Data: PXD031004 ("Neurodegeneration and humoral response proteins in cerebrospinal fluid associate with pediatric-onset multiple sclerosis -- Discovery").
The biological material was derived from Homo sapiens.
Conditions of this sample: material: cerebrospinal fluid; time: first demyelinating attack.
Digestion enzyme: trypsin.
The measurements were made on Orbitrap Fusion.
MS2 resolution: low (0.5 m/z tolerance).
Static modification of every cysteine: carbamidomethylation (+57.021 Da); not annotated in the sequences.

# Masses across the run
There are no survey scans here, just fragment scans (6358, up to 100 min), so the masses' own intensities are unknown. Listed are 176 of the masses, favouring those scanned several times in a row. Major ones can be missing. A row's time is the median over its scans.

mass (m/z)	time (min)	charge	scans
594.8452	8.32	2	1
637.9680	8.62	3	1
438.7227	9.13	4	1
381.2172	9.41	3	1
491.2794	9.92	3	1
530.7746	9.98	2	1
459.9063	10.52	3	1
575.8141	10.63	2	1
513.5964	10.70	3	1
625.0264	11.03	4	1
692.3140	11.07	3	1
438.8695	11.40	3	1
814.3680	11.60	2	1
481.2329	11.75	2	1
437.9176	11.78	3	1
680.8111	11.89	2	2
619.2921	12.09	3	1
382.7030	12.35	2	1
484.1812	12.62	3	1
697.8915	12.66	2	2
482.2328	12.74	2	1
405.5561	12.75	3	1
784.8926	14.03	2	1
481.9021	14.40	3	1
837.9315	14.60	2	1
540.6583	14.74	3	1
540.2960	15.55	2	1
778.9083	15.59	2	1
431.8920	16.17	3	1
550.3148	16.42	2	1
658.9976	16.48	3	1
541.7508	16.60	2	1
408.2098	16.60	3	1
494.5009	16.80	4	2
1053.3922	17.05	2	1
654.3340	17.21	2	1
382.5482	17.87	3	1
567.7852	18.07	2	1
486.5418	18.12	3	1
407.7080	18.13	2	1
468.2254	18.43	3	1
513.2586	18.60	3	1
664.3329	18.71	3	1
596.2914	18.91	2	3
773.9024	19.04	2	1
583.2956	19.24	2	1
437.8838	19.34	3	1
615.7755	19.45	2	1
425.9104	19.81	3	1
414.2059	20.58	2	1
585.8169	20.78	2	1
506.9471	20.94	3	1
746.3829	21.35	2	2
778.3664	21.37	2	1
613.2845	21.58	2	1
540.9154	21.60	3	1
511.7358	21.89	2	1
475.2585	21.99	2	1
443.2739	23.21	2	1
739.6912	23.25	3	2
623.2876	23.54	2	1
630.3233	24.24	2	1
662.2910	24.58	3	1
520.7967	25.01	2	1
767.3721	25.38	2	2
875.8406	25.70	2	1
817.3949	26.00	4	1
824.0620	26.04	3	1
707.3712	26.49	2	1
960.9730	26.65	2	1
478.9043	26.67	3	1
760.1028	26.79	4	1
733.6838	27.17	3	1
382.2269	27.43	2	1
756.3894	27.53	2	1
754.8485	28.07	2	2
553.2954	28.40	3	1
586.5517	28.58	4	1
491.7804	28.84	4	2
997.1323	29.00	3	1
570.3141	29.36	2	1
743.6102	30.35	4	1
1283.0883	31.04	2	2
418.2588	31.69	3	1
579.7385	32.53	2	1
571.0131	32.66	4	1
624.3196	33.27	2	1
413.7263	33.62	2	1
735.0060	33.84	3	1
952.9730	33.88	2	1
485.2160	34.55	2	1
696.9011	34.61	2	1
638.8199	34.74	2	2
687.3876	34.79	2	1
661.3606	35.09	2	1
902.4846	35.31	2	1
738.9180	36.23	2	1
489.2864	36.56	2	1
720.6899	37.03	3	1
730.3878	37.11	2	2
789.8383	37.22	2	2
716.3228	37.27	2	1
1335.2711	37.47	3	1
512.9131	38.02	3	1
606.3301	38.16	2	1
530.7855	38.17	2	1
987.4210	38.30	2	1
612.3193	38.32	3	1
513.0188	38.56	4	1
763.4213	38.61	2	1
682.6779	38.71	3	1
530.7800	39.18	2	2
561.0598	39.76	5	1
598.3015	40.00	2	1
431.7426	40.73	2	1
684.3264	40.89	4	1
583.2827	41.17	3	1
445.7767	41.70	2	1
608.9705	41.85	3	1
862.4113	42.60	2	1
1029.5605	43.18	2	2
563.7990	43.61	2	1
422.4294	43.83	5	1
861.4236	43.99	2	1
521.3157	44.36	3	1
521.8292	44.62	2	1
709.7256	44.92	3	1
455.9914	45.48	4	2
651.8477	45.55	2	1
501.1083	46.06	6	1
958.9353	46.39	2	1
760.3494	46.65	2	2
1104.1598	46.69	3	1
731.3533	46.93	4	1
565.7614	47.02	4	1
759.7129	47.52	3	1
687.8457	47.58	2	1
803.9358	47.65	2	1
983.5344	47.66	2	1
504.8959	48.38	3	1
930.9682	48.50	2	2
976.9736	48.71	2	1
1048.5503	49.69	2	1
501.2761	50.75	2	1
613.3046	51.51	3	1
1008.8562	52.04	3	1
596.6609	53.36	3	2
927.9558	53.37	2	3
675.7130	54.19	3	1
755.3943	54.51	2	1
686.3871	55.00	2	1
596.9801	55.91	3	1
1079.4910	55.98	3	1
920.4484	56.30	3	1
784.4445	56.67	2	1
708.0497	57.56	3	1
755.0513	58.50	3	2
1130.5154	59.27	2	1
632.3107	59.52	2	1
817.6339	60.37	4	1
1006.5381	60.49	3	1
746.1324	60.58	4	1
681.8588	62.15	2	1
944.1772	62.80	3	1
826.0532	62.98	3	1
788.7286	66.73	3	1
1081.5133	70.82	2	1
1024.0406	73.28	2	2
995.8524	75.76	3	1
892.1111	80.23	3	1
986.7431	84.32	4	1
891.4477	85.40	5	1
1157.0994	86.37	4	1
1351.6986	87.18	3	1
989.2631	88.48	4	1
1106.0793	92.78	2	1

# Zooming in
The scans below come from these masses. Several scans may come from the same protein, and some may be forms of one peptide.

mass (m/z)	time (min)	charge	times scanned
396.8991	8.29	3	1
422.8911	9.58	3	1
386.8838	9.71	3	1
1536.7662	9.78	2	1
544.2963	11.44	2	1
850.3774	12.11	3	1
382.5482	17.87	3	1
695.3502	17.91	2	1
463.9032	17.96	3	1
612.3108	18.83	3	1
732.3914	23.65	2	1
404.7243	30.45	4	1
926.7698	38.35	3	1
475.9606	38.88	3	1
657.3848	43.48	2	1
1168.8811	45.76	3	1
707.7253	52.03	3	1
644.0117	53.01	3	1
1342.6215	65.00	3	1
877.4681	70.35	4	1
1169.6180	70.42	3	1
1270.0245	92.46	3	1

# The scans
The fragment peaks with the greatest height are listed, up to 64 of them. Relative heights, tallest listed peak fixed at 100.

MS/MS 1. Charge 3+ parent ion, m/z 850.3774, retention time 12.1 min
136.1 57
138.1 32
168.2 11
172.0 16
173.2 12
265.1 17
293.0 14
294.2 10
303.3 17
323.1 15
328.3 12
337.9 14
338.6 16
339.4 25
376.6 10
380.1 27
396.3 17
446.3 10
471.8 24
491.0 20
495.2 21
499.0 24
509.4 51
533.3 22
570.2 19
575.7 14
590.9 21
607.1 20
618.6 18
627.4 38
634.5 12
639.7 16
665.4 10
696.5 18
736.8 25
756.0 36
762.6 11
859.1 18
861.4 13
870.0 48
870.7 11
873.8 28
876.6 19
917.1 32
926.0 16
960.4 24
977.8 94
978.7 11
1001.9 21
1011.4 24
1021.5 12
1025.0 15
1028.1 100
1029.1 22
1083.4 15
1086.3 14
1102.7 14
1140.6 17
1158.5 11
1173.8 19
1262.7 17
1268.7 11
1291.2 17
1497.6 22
Assignment: DSYETSQLDDQSAETHSHKQSR
Conf.: 90%
Next best: none
Source protein: Osteopontin (SPP1, P10451)
Peak annotations: immonium Y 136.1, y(5)++ 328.3, y(8)++ 491.0, b(4)+ 495.2, y(10)++ 590.9, y(11)++ 634.5, y(13)++ 756.0, y(15)++ 870.0, y(17)++ 977.8, a(9)+ 1011.4, b(9)-H2O+ 1021.5, y(18)++ 1028.1

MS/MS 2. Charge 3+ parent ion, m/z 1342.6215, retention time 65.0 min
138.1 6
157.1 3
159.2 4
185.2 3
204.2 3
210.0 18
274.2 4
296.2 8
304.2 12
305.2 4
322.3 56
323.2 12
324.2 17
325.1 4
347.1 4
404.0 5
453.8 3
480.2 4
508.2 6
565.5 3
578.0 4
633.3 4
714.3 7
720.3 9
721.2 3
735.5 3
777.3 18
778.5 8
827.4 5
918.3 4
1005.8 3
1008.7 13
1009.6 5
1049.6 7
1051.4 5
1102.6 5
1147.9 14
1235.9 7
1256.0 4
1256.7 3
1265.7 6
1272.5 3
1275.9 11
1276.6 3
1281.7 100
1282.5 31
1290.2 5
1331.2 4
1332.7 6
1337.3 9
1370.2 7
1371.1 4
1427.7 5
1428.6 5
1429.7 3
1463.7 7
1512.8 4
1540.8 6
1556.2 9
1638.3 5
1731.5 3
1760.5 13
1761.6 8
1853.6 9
Assignment: SPHWGSTYSVSVVETDYDQYALLYSQGSKGPGEDFR
Conf.: 90%
Next best: none
Source protein: Prostaglandin-H2 D-isomerase (PTGDS, P41222)
Peak annotations: immonium W 159.2, b(2)+ 185.2, y(2)-H2O+ or b(3)-H2O+ 304.2, y(2)+ or b(3)+ 322.3, a(4)+ 480.2, b(4)+ 508.2, y(13)++ 714.3, y(6)+ 720.3, y(6)+ iso1 721.2, y(7)+ 777.3, y(7)+ iso1 778.5, y(15)++ 827.4, y(18)++ 1008.7, y(10)+ 1049.6, b(10)+ 1102.6, y(20)++ 1147.9, y(34)+++ 1281.7, y(13)+ 1427.7, y(13)+ iso1 1428.6, y(14)+ 1540.8, y(28)++ 1556.2, y(31)++ 1731.5

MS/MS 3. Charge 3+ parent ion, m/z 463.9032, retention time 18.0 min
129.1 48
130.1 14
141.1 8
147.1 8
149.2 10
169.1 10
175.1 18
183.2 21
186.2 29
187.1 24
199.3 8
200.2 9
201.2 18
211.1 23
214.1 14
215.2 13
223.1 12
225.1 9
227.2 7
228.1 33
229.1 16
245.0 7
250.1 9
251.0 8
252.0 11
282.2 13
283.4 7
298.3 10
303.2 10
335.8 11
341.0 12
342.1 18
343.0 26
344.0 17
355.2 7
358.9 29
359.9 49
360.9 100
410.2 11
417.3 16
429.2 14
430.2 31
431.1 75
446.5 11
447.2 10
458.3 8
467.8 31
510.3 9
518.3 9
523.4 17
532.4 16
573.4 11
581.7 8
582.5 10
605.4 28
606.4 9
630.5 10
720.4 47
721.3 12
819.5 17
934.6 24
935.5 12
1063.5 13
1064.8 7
Assignment: LNVEDVDSTKNR
Conf.: 99%
Next best: none
Source protein: Secretogranin-3 (SCG3, Q8WXD2)
Peak annotations: y(1)+ 175.1, b(2)-NH3+ 211.1, b(2)+ 228.1, y(5)++ 303.2, b(6)++ 335.8, y(9)+++ 355.2, y(6)++ 360.9, y(7)++ 410.2, y(3)+ 417.3, prec-H2O+++ 458.3, y(8)++ 467.8, y(4)+ 518.3, y(9)-H2O++ 523.4, y(9)++ 532.4, y(10)++ 581.7, y(5)+ 605.4, y(5)+ iso1 606.4, y(6)+ 720.4, y(6)+ iso1 721.3, y(7)+ 819.5, y(8)+ 934.6, y(8)+ iso1 935.5, y(9)+ 1063.5

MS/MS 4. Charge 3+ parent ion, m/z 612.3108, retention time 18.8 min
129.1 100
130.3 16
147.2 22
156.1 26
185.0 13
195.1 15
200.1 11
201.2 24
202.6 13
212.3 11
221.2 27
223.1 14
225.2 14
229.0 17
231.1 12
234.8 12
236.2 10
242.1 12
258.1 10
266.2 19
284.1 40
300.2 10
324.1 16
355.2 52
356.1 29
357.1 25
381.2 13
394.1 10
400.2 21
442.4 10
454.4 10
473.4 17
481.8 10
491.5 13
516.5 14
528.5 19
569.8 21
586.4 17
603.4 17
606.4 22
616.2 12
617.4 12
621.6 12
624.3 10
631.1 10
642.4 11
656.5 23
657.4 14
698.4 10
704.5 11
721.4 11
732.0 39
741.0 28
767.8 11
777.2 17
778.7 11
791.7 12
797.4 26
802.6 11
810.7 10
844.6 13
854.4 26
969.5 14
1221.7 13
Assignment: KLIDDYDSTKSGLDHK
Conf.: 80%
Next best: KEGSGLGFSVAGGTDVEPK (15%)
More than one peptide fits the precursor and some of the fragments.
Source protein: Secretogranin-3 (SCG3, Q8WXD2), if the peptide is right
Peak annotations for the first candidate: y(1)-H2O+ 129.1, y(1)+ 147.2, y(3)++ 200.1, b(2)-NH3+ 225.2, b(2)+ 242.1, y(2)-H2O+ 266.2, y(2)+ 284.1, b(3)+ 355.2, y(3)-H2O+ 381.2, b(10)+++ 394.1, y(15)+++ 569.8, prec-H2O+++ 606.4, y(6)+ 656.5, y(13)-H2O++ 732.0, y(13)++ 741.0, y(14)++ 797.4, y(15)++ 854.4

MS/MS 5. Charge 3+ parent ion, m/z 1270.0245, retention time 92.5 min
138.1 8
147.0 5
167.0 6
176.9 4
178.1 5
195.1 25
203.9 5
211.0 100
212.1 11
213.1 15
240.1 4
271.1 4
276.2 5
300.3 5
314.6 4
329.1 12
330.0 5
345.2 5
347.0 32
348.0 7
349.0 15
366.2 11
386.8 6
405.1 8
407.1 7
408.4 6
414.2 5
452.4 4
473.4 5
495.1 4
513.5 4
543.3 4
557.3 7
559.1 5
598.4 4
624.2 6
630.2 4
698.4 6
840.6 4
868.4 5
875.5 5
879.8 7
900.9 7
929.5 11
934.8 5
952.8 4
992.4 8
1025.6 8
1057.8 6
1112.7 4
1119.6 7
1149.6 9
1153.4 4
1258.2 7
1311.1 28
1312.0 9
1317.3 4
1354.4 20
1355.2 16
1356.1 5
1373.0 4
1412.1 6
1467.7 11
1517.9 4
Assignment: SSTSPTTNVLLSPLSVATALSALSLGAEQRTESIIHR
Conf.: 60%
Next best: none
Source protein: Pigment epithelium-derived factor (SERPINF1, P36955), if the peptide is right
Peak annotations: a(2)+ 147.0, y(3)++ 213.1, b(3)+ 276.2, b(4)-H2O+ 345.2, b(6)-H2O+ 543.3, b(9)+ 875.5, y(21)++ 1112.7, y(33)+++ 1149.6, y(25)++ 1311.1, y(26)++ 1354.4, b(15)-H2O+ or y(28)++ 1467.7

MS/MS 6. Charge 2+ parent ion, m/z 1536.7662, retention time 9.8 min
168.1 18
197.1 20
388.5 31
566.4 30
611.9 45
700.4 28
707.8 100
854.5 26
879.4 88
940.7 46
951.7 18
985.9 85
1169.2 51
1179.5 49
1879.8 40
Assignment: TLPNAICVGAGDKPMNEYRSVVYYQVK
Conf.: 60%
Next best: none
Source protein: Dedicator of cytokinesis protein 2 (DOCK2, Q92608), if the peptide is right
Peak annotations: b(2)-H2O+ 197.1, y(5)+ 700.4, y(14)-H2O++ 879.4, y(8)+ 985.9

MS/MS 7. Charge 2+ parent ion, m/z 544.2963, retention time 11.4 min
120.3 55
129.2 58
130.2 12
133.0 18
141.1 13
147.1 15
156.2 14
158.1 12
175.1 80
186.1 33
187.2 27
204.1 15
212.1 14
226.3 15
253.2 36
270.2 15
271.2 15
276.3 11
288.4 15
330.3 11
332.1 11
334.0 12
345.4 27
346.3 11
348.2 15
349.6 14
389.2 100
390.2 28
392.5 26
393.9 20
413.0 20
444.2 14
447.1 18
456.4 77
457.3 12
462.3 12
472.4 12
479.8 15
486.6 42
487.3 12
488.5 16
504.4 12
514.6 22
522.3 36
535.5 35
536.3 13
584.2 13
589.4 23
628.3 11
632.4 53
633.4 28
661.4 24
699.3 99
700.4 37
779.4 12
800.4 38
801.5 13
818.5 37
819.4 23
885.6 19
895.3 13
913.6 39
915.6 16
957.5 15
Assignment: IRADQDTIR
Conf.: 99%
Next best: none
Source protein: Neuronal pentraxin receptor (NPTXR, O95502)
Peak annotations: y(1)-NH3+ 158.1, y(1)+ 175.1, b(2)+ 270.2, y(2)+ 288.4, y(3)+ 389.2, y(3)+ iso1 390.2, b(4)+ 456.4, b(4)+ iso1 457.3, y(4)-NH3+ 487.3, y(4)+ 504.4, prec-H2O++ 535.5, b(5)+ 584.2, y(5)+ 632.4, y(5)+ iso1 633.4, b(6)+ 699.3, b(6)+ iso1 700.4, b(7)+ 800.4, b(7)+ iso1 801.5, y(7)+ 818.5, y(7)+ iso1 819.4, b(8)+ 913.6, y(8)-NH3+ 957.5

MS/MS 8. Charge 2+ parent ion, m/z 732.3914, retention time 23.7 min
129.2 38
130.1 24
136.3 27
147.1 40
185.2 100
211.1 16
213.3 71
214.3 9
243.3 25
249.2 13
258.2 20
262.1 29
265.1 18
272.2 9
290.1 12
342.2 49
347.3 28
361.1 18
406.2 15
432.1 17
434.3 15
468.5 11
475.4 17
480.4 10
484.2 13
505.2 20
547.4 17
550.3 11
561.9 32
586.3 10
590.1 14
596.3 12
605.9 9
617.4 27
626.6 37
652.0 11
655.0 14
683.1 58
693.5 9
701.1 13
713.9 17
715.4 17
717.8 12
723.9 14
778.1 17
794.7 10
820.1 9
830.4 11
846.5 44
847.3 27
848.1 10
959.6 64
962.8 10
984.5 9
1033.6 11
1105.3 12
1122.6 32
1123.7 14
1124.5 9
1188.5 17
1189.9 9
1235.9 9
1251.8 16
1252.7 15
Assignment: VLEYLNQEKAEK
Conf.: 99%
Next best: none
Source protein: Secretogranin-2 (SCG2, P13521)
Peak annotations: y(1)-H2O+ 129.2, y(1)+ 147.1, a(2)+ 185.2, b(2)+ 213.3, y(2)-H2O+ 258.2, b(3)+ 342.2, y(3)+ 347.3, y(4)+ 475.4, y(8)++ 480.4, b(4)+ 505.2, y(9)++ 561.9, y(5)-H2O+ 586.3, y(10)++ 626.6, y(11)++ 683.1, b(6)-NH3+ or y(6)-NH3+ 715.4, y(7)+ 846.5, y(8)+ 959.6, y(9)+ 1122.6, y(9)+ iso1 1123.7, b(10)+ 1188.5, y(10)+ 1251.8, y(10)+ iso1 1252.7

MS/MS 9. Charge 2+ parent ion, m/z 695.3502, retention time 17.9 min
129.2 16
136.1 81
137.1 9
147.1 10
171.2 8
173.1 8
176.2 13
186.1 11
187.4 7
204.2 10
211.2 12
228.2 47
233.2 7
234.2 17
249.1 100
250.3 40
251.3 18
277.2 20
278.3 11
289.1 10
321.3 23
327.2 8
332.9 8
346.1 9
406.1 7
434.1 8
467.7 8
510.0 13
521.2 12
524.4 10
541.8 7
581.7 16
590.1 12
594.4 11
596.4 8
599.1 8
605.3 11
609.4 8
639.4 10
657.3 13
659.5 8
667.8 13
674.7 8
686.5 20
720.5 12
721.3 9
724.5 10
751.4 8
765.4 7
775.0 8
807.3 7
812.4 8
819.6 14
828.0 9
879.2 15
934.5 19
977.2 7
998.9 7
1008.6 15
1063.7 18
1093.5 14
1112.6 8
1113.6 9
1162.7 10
The same neutral mass as scan 3, at another charge and at about the same time. The peaks in common include scan 3's b(2)+, y(5)+, y(6)+, y(7)+, y(8)+ and y(9)+.
Assignment: LNVEDVDSTKNR
Conf.: 99%
Next best: none
Source protein: Secretogranin-3 (SCG3, Q8WXD2)
Peak annotations: b(2)-NH3+ 211.2, b(2)+ 228.2, y(2)+ 289.1, b(3)+ 327.2, y(5)+ 605.3, prec-H2O++ 686.5, y(6)+ 720.5, y(7)+ 819.6, y(8)+ 934.5, y(9)+ 1063.7, y(10)+ 1162.7

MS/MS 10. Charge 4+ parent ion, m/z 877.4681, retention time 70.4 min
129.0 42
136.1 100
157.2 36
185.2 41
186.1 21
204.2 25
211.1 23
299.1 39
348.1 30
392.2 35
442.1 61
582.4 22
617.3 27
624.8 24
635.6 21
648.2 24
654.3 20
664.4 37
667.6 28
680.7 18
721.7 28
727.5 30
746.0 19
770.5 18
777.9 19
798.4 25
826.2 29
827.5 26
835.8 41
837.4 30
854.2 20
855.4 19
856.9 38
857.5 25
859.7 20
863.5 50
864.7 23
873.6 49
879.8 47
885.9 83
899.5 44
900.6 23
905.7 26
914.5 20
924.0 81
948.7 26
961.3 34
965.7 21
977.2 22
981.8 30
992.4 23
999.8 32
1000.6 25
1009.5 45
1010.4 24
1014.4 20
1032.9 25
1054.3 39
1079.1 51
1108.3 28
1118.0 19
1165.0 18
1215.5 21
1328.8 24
Assignment: ALYYDLISSPDIHGTYKELLDTVTAPQKNLK
Conf.: 99%
Next best: none
Source protein: Pigment epithelium-derived factor (SERPINF1, P36955)
Peak annotations: y(1)-H2O+ 129.0, immonium Y 136.1, a(2)+ 157.2, b(2)+ 185.2, b(3)+ 348.1, y(12)++ 664.4, y(6)+ 727.5, y(7)+ 798.4, b(22)+++ 837.4, y(23)+++ 856.9, y(24)+++ 885.9, y(8)+ 899.5, y(8)+ iso1 900.6, b(16)++ 905.7, y(26)+++ 961.3, y(17)++ 981.8, y(27)+++ 999.8, y(28)+++ 1054.3

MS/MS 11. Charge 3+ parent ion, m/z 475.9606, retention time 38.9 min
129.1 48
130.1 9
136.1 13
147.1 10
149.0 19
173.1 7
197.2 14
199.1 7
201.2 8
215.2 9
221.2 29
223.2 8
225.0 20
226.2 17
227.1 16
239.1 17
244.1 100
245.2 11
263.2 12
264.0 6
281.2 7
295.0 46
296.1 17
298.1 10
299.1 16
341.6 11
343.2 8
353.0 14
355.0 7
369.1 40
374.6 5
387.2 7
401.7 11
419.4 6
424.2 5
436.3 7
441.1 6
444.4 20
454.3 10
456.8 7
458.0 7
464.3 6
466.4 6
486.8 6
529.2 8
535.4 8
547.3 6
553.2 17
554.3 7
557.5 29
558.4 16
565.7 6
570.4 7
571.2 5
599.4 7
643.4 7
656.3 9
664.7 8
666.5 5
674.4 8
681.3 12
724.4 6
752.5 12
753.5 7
Assignment: ELKTVQAVLTVPK
Conf.: 99%
Next best: none
Source protein: Pigment epithelium-derived factor (SERPINF1, P36955)
Peak annotations: y(1)-H2O+ 129.1, y(1)+ 147.1, a(2)+ 215.2, y(2)+ 244.1, y(3)+ 343.2, y(4)+ 444.4, b(4)-H2O+ 454.3, y(5)+ 557.5, y(6)+ 656.3, b(7)-H2O+ 752.5, b(7)-H2O+ iso1 753.5

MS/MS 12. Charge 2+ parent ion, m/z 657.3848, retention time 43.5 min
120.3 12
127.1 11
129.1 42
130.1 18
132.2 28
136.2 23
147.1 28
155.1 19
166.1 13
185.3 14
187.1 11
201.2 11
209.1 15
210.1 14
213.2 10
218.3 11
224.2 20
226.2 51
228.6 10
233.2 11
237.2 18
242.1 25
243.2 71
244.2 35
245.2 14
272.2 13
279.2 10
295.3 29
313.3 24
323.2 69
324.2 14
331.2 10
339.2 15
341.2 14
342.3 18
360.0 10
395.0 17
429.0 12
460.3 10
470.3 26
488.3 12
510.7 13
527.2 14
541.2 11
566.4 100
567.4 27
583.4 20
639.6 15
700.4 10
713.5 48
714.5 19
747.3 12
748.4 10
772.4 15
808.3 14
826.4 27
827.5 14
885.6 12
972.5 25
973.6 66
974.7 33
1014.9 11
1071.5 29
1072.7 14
Assignment: KLVAMGIPESLR
Conf.: 90%
Next best: none
Source protein: TBC1 domain family member 8 (TBC1D8, O95759)
Peak annotations: b(2)-H2O+ 224.2, b(2)+ 242.1, a(3)+ 313.3, b(3)-H2O+ 323.2, b(3)+ 341.2, b(6)-NH3+ or y(5)-H2O+ 583.4, b(7)+ 713.5, y(9)+ 973.6, y(9)+ iso1 974.7

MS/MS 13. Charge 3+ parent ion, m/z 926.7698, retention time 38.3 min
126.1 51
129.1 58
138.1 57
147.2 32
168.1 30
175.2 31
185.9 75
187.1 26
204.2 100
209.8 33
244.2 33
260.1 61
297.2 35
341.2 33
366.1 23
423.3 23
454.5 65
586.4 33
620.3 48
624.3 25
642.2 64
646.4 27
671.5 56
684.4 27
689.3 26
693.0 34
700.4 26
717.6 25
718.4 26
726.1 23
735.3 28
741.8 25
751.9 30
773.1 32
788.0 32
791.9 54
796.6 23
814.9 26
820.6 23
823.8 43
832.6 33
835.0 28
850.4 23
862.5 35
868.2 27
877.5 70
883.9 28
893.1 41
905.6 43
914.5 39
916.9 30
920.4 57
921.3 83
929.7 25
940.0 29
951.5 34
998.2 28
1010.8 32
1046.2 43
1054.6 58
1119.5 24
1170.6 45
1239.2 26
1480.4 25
Assignment: KVQYESSEPADFKVDEDGM[Oxidation]VYAVR
Conf.: 90%
Next best: none
Source protein: Cadherin-2 (CDH2, P19022)
Peak annotations: y(1)+ 175.2, b(4)++ 260.1, b(6)-NH3+ 718.4, b(6)+ 735.3, y(13)++ 773.1, b(15)++ 862.5, y(16)++ 914.5, b(8)+ 951.5, b(10)+ 1119.5, y(10)+ 1170.6

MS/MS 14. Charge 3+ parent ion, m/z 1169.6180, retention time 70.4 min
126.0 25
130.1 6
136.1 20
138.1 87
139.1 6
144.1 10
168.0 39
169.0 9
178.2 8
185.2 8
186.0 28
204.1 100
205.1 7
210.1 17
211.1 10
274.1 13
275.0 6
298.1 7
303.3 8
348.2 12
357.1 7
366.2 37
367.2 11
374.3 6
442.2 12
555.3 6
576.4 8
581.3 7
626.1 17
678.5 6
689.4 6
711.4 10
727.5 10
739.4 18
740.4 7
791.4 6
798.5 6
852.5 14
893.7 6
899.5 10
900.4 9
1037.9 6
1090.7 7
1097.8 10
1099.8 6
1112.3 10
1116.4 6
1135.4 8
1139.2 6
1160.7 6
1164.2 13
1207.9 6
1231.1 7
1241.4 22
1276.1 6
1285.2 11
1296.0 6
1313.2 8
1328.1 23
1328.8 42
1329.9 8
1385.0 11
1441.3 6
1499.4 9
The same neutral mass as scan 10, at another charge and at about the same time. Shared peaks include that scan's b(2)+, b(3)+, y(6)+, y(7)+ and y(8)+.
Assignment: ALYYDLISSPDIHGTYKELLDTVTAPQKNLK
Conf.: 99%
Next best: none
Source protein: Pigment epithelium-derived factor (SERPINF1, P36955)
Peak annotations: y(1)-NH3+ 130.1, immonium Y 136.1, b(2)+ 185.2, b(3)+ 348.2, y(3)+ 374.3, a(6)+ 711.4, y(6)+ 727.5, b(6)+ 739.4, b(6)+ iso1 740.4, y(7)+ 798.5, b(7)+ 852.5, y(8)+ 899.5, b(19)++ 1090.7, y(10)+ 1099.8, y(20)++ 1135.4, y(22)++ 1241.4, y(24)++ 1328.1, y(25)++ 1385.0, y(26)++ 1441.3

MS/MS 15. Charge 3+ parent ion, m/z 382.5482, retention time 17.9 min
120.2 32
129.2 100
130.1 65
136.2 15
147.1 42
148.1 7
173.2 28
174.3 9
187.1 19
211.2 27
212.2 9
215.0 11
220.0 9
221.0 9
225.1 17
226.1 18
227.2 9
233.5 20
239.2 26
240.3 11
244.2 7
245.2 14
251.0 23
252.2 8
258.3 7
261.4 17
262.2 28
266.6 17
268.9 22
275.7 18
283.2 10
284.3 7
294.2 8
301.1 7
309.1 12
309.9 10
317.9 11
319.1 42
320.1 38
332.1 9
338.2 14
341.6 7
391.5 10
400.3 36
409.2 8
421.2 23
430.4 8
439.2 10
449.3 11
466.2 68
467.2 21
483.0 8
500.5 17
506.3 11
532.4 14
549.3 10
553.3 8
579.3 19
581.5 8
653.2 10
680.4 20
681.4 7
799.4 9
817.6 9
Assignment: YEKAIGHLSK
Conf.: 30%
Next best: none
Source protein: Elongator complex protein 1 (ELP1, O95163), if the peptide is right
Peak annotations: y(1)-H2O+ 129.2, immonium Y 136.2, y(1)+ 147.1, b(3)++ 211.2, b(7)++ 400.3, b(3)+ 421.2, b(9)++ 500.5, b(7)+ 799.4

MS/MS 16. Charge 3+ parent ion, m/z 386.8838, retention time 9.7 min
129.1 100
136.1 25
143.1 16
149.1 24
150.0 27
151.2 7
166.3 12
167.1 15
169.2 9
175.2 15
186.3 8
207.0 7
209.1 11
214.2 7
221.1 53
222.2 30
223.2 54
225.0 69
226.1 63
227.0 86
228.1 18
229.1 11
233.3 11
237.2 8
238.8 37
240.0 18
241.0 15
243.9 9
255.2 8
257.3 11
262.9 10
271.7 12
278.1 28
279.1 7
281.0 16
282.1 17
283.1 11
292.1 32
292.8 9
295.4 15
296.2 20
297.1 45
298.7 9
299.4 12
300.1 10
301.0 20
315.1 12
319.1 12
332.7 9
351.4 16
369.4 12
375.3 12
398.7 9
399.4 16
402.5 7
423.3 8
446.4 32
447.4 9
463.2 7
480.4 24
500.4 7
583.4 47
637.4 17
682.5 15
Assignment: AKYNVHATVR
Conf.: 99%
Next best: none
Source protein: Neurocan core protein (NCAN, O14594)
Peak annotations: immonium Y 136.1, y(1)+ 175.2, b(6)+++ 238.8, y(5)++ 292.1, y(3)+ 375.3, y(7)++ 398.7, y(4)+ 446.4, y(4)+ iso1 447.4, y(8)++ 480.4, y(5)+ 583.4, y(6)+ 682.5

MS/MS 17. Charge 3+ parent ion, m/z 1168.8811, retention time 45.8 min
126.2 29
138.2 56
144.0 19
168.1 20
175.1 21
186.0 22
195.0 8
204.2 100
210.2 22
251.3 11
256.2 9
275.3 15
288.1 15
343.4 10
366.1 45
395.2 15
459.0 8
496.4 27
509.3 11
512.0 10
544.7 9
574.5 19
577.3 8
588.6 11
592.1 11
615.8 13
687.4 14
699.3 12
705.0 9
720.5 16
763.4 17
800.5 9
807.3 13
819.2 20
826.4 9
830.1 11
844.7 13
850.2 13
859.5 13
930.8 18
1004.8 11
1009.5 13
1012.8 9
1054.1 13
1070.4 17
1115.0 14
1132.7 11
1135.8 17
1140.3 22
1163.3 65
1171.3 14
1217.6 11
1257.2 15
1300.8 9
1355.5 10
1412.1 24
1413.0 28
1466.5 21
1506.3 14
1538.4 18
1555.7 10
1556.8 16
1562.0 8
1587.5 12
Assignment: SGHLTSVHSPEEHSFINSFGHENTWIGLNDR
Conf.: 90%
Next best: none
Source protein: Neurocan core protein (NCAN, O14594)
Peak annotations: y(1)+ 175.1, b(4)+ 395.2, b(5)+ 496.4, y(5)+ 574.5, y(6)+ 687.4, b(23)+++ 844.7, b(17)++ 930.8, y(18)++ 1054.1, b(11)+ 1132.7, b(21)-H2O++ 1135.8, y(30)+++ 1140.3, prec-H2O+++ 1163.3, y(10)+ 1217.6, b(23)-H2O++ 1257.2, b(26)++ 1466.5, y(27)++ 1555.7

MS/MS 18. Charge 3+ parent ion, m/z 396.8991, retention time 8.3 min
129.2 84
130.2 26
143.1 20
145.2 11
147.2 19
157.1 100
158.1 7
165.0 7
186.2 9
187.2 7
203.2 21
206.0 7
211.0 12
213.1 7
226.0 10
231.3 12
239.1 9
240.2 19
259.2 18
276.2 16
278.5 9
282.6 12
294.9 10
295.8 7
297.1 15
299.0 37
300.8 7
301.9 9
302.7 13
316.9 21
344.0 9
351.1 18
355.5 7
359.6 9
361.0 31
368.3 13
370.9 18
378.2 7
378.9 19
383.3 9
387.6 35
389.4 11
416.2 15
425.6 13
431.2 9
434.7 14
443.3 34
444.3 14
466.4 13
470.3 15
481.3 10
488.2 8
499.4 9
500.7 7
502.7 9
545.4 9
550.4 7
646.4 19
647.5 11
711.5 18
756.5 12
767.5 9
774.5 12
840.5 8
Assignment: AITEKEKIEK
Conf.: 99%
Next best: none
Source protein: Secretogranin-3 (SCG3, Q8WXD2)
Peak annotations: y(1)-H2O+ 129.2, y(1)+ 147.2, a(2)+ 157.1, y(2)+ 276.2, y(6)++ 387.6, y(3)+ 389.4, y(7)-H2O++ 443.3, y(4)-H2O+ 499.4, y(8)++ 502.7, y(9)-H2O++ 550.4, y(5)+ 646.4, y(6)+ 774.5

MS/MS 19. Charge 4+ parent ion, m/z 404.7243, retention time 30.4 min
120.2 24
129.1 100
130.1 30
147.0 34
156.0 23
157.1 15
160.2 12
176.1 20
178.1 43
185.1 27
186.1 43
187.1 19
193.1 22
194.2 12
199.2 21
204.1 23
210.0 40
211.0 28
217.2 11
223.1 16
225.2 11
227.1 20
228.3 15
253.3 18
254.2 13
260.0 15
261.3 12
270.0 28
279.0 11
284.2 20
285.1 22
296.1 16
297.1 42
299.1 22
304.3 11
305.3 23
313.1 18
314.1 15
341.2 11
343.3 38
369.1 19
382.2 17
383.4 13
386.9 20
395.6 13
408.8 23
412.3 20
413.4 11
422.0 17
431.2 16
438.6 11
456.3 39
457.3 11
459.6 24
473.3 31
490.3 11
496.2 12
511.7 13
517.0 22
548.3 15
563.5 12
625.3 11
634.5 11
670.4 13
Assignment: IRADQDTIRELTGK
Conf.: 99%
Next best: none
Source protein: Neuronal pentraxin receptor (NPTXR, O95502)
Peak annotations: y(1)-H2O+ 129.1, y(1)+ 147.0, y(2)-H2O+ 186.1, y(2)+ 204.1, b(2)+ 270.0, y(3)+ 305.3, b(3)+ 341.2, y(7)++ 408.8, b(4)+ 456.3, y(8)++ 459.6, y(9)++ 517.0

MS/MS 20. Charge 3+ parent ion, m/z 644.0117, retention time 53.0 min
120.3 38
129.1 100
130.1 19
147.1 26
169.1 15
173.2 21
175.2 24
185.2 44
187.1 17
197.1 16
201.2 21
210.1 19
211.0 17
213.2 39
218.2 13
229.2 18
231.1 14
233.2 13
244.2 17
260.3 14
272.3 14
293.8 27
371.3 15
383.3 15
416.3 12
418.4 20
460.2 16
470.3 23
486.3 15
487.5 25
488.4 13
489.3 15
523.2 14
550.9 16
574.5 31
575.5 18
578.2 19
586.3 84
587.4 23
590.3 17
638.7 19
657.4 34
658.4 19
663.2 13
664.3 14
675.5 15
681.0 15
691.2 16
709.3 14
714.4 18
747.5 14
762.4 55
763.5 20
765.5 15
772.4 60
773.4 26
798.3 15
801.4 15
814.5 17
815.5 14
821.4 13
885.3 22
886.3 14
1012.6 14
Assignment: VLEPMPSTAEISTSGAVLK
Conf.: 90%
Next best: none
Source protein: Contactin-1 (CNTN1, Q12860)
Peak annotations: y(1)-H2O+ 129.1, y(1)+ 147.1, a(2)+ 185.2, b(2)+ 213.2, y(5)++ 244.2, y(2)+ 260.3, y(5)-NH3+ 470.3, y(5)+ 487.5, y(6)+ 574.5, y(7)-H2O+ 657.4, y(7)-H2O+ iso1 658.4, y(7)+ 675.5, y(14)++ 681.0, y(8)+ 762.4, y(8)+ iso1 763.5

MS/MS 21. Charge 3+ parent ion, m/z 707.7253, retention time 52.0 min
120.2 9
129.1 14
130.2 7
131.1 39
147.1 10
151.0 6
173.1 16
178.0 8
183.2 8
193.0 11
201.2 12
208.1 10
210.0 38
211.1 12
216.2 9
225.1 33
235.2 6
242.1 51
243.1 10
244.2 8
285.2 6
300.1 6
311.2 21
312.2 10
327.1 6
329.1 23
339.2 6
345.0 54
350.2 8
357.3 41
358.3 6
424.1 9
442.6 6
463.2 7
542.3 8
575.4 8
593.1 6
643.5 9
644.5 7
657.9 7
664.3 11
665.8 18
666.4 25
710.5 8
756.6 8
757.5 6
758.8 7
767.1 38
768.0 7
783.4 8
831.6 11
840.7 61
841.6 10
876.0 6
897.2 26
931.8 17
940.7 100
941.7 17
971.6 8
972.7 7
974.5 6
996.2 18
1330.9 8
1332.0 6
Assignment: LQSLFDSPDFSKITGKPIK
Conf.: 99%
Next best: none
Source protein: Pigment epithelium-derived factor (SERPINF1, P36955)
Peak annotations: immonium F 120.2, y(1)-H2O+ 129.1, y(1)+ 147.1, b(2)-NH3+ 225.1, b(2)+ 242.1, b(3)-H2O+ 311.2, b(3)+ 329.1, y(3)-H2O+ 339.2, y(3)+ 357.3, y(3)+ iso1 358.3, b(4)-H2O+ 424.1, y(5)+ 542.3, y(6)+ 643.5, y(12)++ 665.8, y(7)+ 756.6, y(14)++ 767.1, y(15)-H2O++ 831.6, y(15)++ 840.7, y(16)++ 897.2, b(17)++ or y(17)-H2O++ 931.8, y(17)++ 940.7, y(9)+ 971.6, y(12)+ 1330.9, y(12)+ iso1 1332.0

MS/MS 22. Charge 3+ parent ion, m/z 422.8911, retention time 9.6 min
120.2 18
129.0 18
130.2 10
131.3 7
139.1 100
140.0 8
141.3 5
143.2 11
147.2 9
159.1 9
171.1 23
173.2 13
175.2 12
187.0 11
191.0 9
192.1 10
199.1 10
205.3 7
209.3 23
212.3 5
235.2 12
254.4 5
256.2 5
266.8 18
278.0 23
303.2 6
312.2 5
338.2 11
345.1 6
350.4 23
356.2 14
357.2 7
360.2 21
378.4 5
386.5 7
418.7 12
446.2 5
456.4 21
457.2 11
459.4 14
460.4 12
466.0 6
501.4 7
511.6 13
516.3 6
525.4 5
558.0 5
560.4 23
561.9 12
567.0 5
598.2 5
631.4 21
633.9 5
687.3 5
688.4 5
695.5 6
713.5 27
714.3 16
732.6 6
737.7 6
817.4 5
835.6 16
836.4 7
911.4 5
Assignment: FAHPTPRPSEK
Conf.: 98%
Next best: none
Source protein: Adenosine deaminase 2 (ADA2, Q9NZK5)
Peak annotations: immonium F 120.2, y(2)++ 139.1, y(1)+ 147.2, b(5)++ 278.0, b(3)-H2O+ 338.2, y(9)+++ 350.4, b(3)+ 356.2, y(8)++ 456.4, y(10)++ 560.4, y(6)+ 713.5, y(6)+ iso1 714.3

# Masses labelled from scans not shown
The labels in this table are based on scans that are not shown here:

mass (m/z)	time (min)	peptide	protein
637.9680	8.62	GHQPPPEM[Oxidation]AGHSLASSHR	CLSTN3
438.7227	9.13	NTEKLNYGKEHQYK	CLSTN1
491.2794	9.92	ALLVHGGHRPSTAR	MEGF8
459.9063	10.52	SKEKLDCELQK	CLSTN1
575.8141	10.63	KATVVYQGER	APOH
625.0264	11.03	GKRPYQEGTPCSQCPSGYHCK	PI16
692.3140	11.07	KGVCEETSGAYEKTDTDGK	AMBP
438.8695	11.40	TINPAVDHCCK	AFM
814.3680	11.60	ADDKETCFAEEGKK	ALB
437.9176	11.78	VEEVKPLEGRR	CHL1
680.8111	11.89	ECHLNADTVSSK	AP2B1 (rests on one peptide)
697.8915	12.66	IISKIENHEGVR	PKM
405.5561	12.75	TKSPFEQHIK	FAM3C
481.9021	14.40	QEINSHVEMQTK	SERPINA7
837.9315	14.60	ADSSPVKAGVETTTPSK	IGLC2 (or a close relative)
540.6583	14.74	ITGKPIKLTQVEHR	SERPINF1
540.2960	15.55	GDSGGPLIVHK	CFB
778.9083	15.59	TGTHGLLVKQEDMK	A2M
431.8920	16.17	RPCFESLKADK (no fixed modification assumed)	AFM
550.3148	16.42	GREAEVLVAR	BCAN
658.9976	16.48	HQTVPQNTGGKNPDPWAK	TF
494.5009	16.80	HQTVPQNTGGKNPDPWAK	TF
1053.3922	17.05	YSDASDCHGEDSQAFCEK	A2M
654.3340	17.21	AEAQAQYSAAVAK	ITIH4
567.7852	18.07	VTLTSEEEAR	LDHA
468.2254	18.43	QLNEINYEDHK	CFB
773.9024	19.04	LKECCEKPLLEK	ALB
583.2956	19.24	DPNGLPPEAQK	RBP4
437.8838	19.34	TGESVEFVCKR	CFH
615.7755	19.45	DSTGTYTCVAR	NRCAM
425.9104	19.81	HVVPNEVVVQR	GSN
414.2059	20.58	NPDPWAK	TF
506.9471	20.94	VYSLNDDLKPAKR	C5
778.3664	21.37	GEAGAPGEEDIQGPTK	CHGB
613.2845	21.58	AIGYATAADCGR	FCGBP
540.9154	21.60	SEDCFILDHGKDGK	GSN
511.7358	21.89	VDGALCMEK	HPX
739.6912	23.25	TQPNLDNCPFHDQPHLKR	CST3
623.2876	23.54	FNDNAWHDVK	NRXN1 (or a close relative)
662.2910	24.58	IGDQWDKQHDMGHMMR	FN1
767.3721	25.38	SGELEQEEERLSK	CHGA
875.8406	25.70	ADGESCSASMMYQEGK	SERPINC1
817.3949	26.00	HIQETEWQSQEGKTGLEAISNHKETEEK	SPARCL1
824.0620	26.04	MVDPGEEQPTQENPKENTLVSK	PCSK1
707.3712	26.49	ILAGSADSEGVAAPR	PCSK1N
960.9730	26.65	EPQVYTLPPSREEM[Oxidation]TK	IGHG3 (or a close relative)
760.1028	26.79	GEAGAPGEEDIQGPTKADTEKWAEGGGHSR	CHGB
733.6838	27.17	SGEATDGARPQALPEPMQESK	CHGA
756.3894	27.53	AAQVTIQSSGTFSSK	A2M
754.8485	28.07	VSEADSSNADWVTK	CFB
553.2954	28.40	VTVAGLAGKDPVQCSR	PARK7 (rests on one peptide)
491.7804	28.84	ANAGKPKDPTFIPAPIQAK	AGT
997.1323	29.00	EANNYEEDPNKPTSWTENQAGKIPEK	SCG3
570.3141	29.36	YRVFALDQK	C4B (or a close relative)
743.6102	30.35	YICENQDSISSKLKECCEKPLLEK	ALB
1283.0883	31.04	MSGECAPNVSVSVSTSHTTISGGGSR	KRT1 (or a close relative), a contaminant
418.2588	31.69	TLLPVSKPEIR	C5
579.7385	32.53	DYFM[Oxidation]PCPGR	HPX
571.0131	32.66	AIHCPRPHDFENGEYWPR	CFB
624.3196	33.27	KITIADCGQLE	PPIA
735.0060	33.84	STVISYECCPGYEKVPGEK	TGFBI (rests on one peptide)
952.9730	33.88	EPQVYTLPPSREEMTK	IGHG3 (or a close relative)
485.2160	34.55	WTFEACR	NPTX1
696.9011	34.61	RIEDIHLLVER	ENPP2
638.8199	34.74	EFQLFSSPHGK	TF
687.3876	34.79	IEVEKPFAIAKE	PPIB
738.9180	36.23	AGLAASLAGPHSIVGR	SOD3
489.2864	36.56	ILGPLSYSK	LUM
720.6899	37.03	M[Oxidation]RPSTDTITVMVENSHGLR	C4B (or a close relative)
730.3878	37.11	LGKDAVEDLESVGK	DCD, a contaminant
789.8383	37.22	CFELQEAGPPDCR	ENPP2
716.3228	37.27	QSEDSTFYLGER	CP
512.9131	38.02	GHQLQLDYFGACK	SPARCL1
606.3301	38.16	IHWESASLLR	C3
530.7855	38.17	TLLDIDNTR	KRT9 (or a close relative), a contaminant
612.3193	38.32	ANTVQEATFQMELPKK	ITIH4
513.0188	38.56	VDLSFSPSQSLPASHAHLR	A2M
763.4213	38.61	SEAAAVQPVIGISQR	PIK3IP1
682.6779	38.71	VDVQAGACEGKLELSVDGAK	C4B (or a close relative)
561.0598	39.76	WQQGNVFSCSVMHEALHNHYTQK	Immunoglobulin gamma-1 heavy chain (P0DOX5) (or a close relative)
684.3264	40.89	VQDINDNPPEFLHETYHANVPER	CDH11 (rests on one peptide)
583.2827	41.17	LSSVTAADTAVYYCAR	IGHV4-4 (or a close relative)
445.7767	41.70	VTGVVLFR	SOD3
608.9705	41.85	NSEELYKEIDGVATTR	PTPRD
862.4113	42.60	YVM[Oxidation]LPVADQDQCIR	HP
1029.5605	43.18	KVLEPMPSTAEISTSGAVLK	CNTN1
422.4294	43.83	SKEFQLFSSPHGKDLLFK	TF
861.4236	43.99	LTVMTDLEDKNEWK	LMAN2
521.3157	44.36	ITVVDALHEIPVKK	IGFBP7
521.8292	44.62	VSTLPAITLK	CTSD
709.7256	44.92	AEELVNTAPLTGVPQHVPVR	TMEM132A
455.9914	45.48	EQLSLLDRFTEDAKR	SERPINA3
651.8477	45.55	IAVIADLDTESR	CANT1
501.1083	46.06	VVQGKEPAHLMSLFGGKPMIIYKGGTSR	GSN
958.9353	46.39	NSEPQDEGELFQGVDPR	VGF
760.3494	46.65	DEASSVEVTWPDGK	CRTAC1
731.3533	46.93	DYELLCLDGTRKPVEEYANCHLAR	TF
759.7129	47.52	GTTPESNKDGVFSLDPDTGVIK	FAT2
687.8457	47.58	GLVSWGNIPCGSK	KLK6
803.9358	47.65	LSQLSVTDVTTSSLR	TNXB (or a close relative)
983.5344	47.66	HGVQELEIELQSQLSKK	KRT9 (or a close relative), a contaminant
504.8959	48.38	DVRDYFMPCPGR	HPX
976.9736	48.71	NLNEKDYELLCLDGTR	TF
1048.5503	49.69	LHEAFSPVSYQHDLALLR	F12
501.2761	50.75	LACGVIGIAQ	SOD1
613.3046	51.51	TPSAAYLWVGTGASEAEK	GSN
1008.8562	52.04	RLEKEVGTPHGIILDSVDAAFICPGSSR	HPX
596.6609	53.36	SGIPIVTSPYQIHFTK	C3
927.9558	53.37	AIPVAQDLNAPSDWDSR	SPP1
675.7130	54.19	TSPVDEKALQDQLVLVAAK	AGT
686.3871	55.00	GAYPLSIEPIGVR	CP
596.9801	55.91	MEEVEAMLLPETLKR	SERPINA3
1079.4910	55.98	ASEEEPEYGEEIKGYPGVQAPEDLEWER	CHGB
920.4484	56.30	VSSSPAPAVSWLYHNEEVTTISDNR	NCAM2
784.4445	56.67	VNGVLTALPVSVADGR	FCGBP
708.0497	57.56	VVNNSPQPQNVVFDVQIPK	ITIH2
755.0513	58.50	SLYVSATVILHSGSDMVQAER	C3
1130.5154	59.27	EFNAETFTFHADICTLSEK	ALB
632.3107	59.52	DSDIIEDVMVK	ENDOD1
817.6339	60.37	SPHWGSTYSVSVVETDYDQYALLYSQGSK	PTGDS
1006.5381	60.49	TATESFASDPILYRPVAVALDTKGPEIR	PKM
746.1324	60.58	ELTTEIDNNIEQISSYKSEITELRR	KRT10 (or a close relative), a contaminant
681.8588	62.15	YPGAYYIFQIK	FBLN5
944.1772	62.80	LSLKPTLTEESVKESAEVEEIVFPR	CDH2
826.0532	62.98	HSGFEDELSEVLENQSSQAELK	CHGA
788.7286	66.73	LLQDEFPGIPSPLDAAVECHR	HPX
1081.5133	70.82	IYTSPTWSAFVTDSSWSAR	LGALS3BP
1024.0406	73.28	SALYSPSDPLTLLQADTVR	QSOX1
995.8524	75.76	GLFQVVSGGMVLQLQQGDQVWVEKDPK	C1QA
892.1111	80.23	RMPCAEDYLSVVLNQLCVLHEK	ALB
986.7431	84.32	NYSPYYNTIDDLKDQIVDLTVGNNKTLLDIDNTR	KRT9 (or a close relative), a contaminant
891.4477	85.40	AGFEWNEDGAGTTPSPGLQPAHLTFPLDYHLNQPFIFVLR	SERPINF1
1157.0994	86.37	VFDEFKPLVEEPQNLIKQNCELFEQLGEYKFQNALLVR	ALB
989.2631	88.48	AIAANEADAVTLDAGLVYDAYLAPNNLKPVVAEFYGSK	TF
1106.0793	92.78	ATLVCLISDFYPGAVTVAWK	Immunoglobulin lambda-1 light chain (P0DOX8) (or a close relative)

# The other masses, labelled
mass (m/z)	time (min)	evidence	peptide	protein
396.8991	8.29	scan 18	AITEKEKIEK	SCG3
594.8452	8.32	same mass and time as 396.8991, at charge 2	AITEKEKIEK	SCG3
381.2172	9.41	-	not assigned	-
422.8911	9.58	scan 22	FAHPTPRPSEK	ADA2
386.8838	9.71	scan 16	AKYNVHATVR	NCAN
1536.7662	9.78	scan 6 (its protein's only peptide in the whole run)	TLPNAICVGAGDKPMNEYRSVVYYQVK (uncertain)	DOCK2, if the peptide is right (rests on one peptide)
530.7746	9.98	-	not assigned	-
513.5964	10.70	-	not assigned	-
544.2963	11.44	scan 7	IRADQDTIR	NPTXR
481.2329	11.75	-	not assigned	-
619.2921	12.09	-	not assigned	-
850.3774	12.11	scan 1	DSYETSQLDDQSAETHSHKQSR	SPP1
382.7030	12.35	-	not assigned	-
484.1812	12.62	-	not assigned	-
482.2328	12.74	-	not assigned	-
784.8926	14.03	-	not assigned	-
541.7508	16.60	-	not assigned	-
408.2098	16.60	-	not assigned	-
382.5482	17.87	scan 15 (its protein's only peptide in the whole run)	YEKAIGHLSK (only a guess)	ELP1, if the peptide is right (rests on one peptide)
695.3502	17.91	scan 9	LNVEDVDSTKNR	SCG3
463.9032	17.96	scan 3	LNVEDVDSTKNR	SCG3
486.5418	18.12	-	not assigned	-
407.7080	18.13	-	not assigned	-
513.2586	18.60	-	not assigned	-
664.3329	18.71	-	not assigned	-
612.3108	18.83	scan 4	KLIDDYDSTKSGLDHK (uncertain)	SCG3, if the peptide is right
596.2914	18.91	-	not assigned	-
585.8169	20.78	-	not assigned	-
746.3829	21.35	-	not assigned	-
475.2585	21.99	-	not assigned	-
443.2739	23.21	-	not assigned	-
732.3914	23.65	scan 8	VLEYLNQEKAEK	SCG2
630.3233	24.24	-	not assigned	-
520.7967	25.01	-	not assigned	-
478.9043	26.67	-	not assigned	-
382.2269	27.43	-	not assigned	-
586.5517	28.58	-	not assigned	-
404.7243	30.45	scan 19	IRADQDTIRELTGK	NPTXR
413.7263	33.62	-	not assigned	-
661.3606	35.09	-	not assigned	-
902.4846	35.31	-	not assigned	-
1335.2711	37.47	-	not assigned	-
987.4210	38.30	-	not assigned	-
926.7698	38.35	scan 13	KVQYESSEPADFKVDEDGM[Oxidation]VYAVR	CDH2
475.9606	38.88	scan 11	ELKTVQAVLTVPK	SERPINF1
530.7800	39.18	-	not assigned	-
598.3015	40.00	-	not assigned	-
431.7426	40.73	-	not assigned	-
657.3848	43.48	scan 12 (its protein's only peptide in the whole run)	KLVAMGIPESLR	TBC1D8 (rests on one peptide)
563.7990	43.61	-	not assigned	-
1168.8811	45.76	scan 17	SGHLTSVHSPEEHSFINSFGHENTWIGLNDR	NCAN
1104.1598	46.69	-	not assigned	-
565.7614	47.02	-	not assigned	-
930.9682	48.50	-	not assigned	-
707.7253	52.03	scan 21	LQSLFDSPDFSKITGKPIK	SERPINF1
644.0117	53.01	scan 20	VLEPMPSTAEISTSGAVLK	CNTN1
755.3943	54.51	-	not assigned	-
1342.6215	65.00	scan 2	SPHWGSTYSVSVVETDYDQYALLYSQGSKGPGEDFR	PTGDS
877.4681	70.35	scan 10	ALYYDLISSPDIHGTYKELLDTVTAPQKNLK	SERPINF1
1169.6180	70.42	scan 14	ALYYDLISSPDIHGTYKELLDTVTAPQKNLK	SERPINF1
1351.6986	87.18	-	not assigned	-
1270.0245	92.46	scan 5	SSTSPTTNVLLSPLSVATALSALSLGAEQRTESIIHR (uncertain)	SERPINF1, if the peptide is right

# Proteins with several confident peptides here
- Scans 3, 9 and 18: 2 peptides of Secretogranin-3 (SCG3, Q8WXD2). These scans cover residues 80-89 and 103-114 of its 468 residues. Scan 4 may belong here too.
- Scans 7 and 19: 2 peptides of Neuronal pentraxin receptor (NPTXR, O95502). These scans cover residues 144-157 of its 500 residues.
- Scans 10, 11, 14 and 21: 3 peptides of Pigment epithelium-derived factor (SERPINF1, P36955). These scans cover residues 107-137, 304-316 and 334-352 of its 418 residues. Scan 5 may belong here too.
- Scans 16 and 17: 2 peptides of Neurocan core protein (NCAN, O14594). These scans cover residues 1120-1150 and 1232-1241 of its 1321 residues.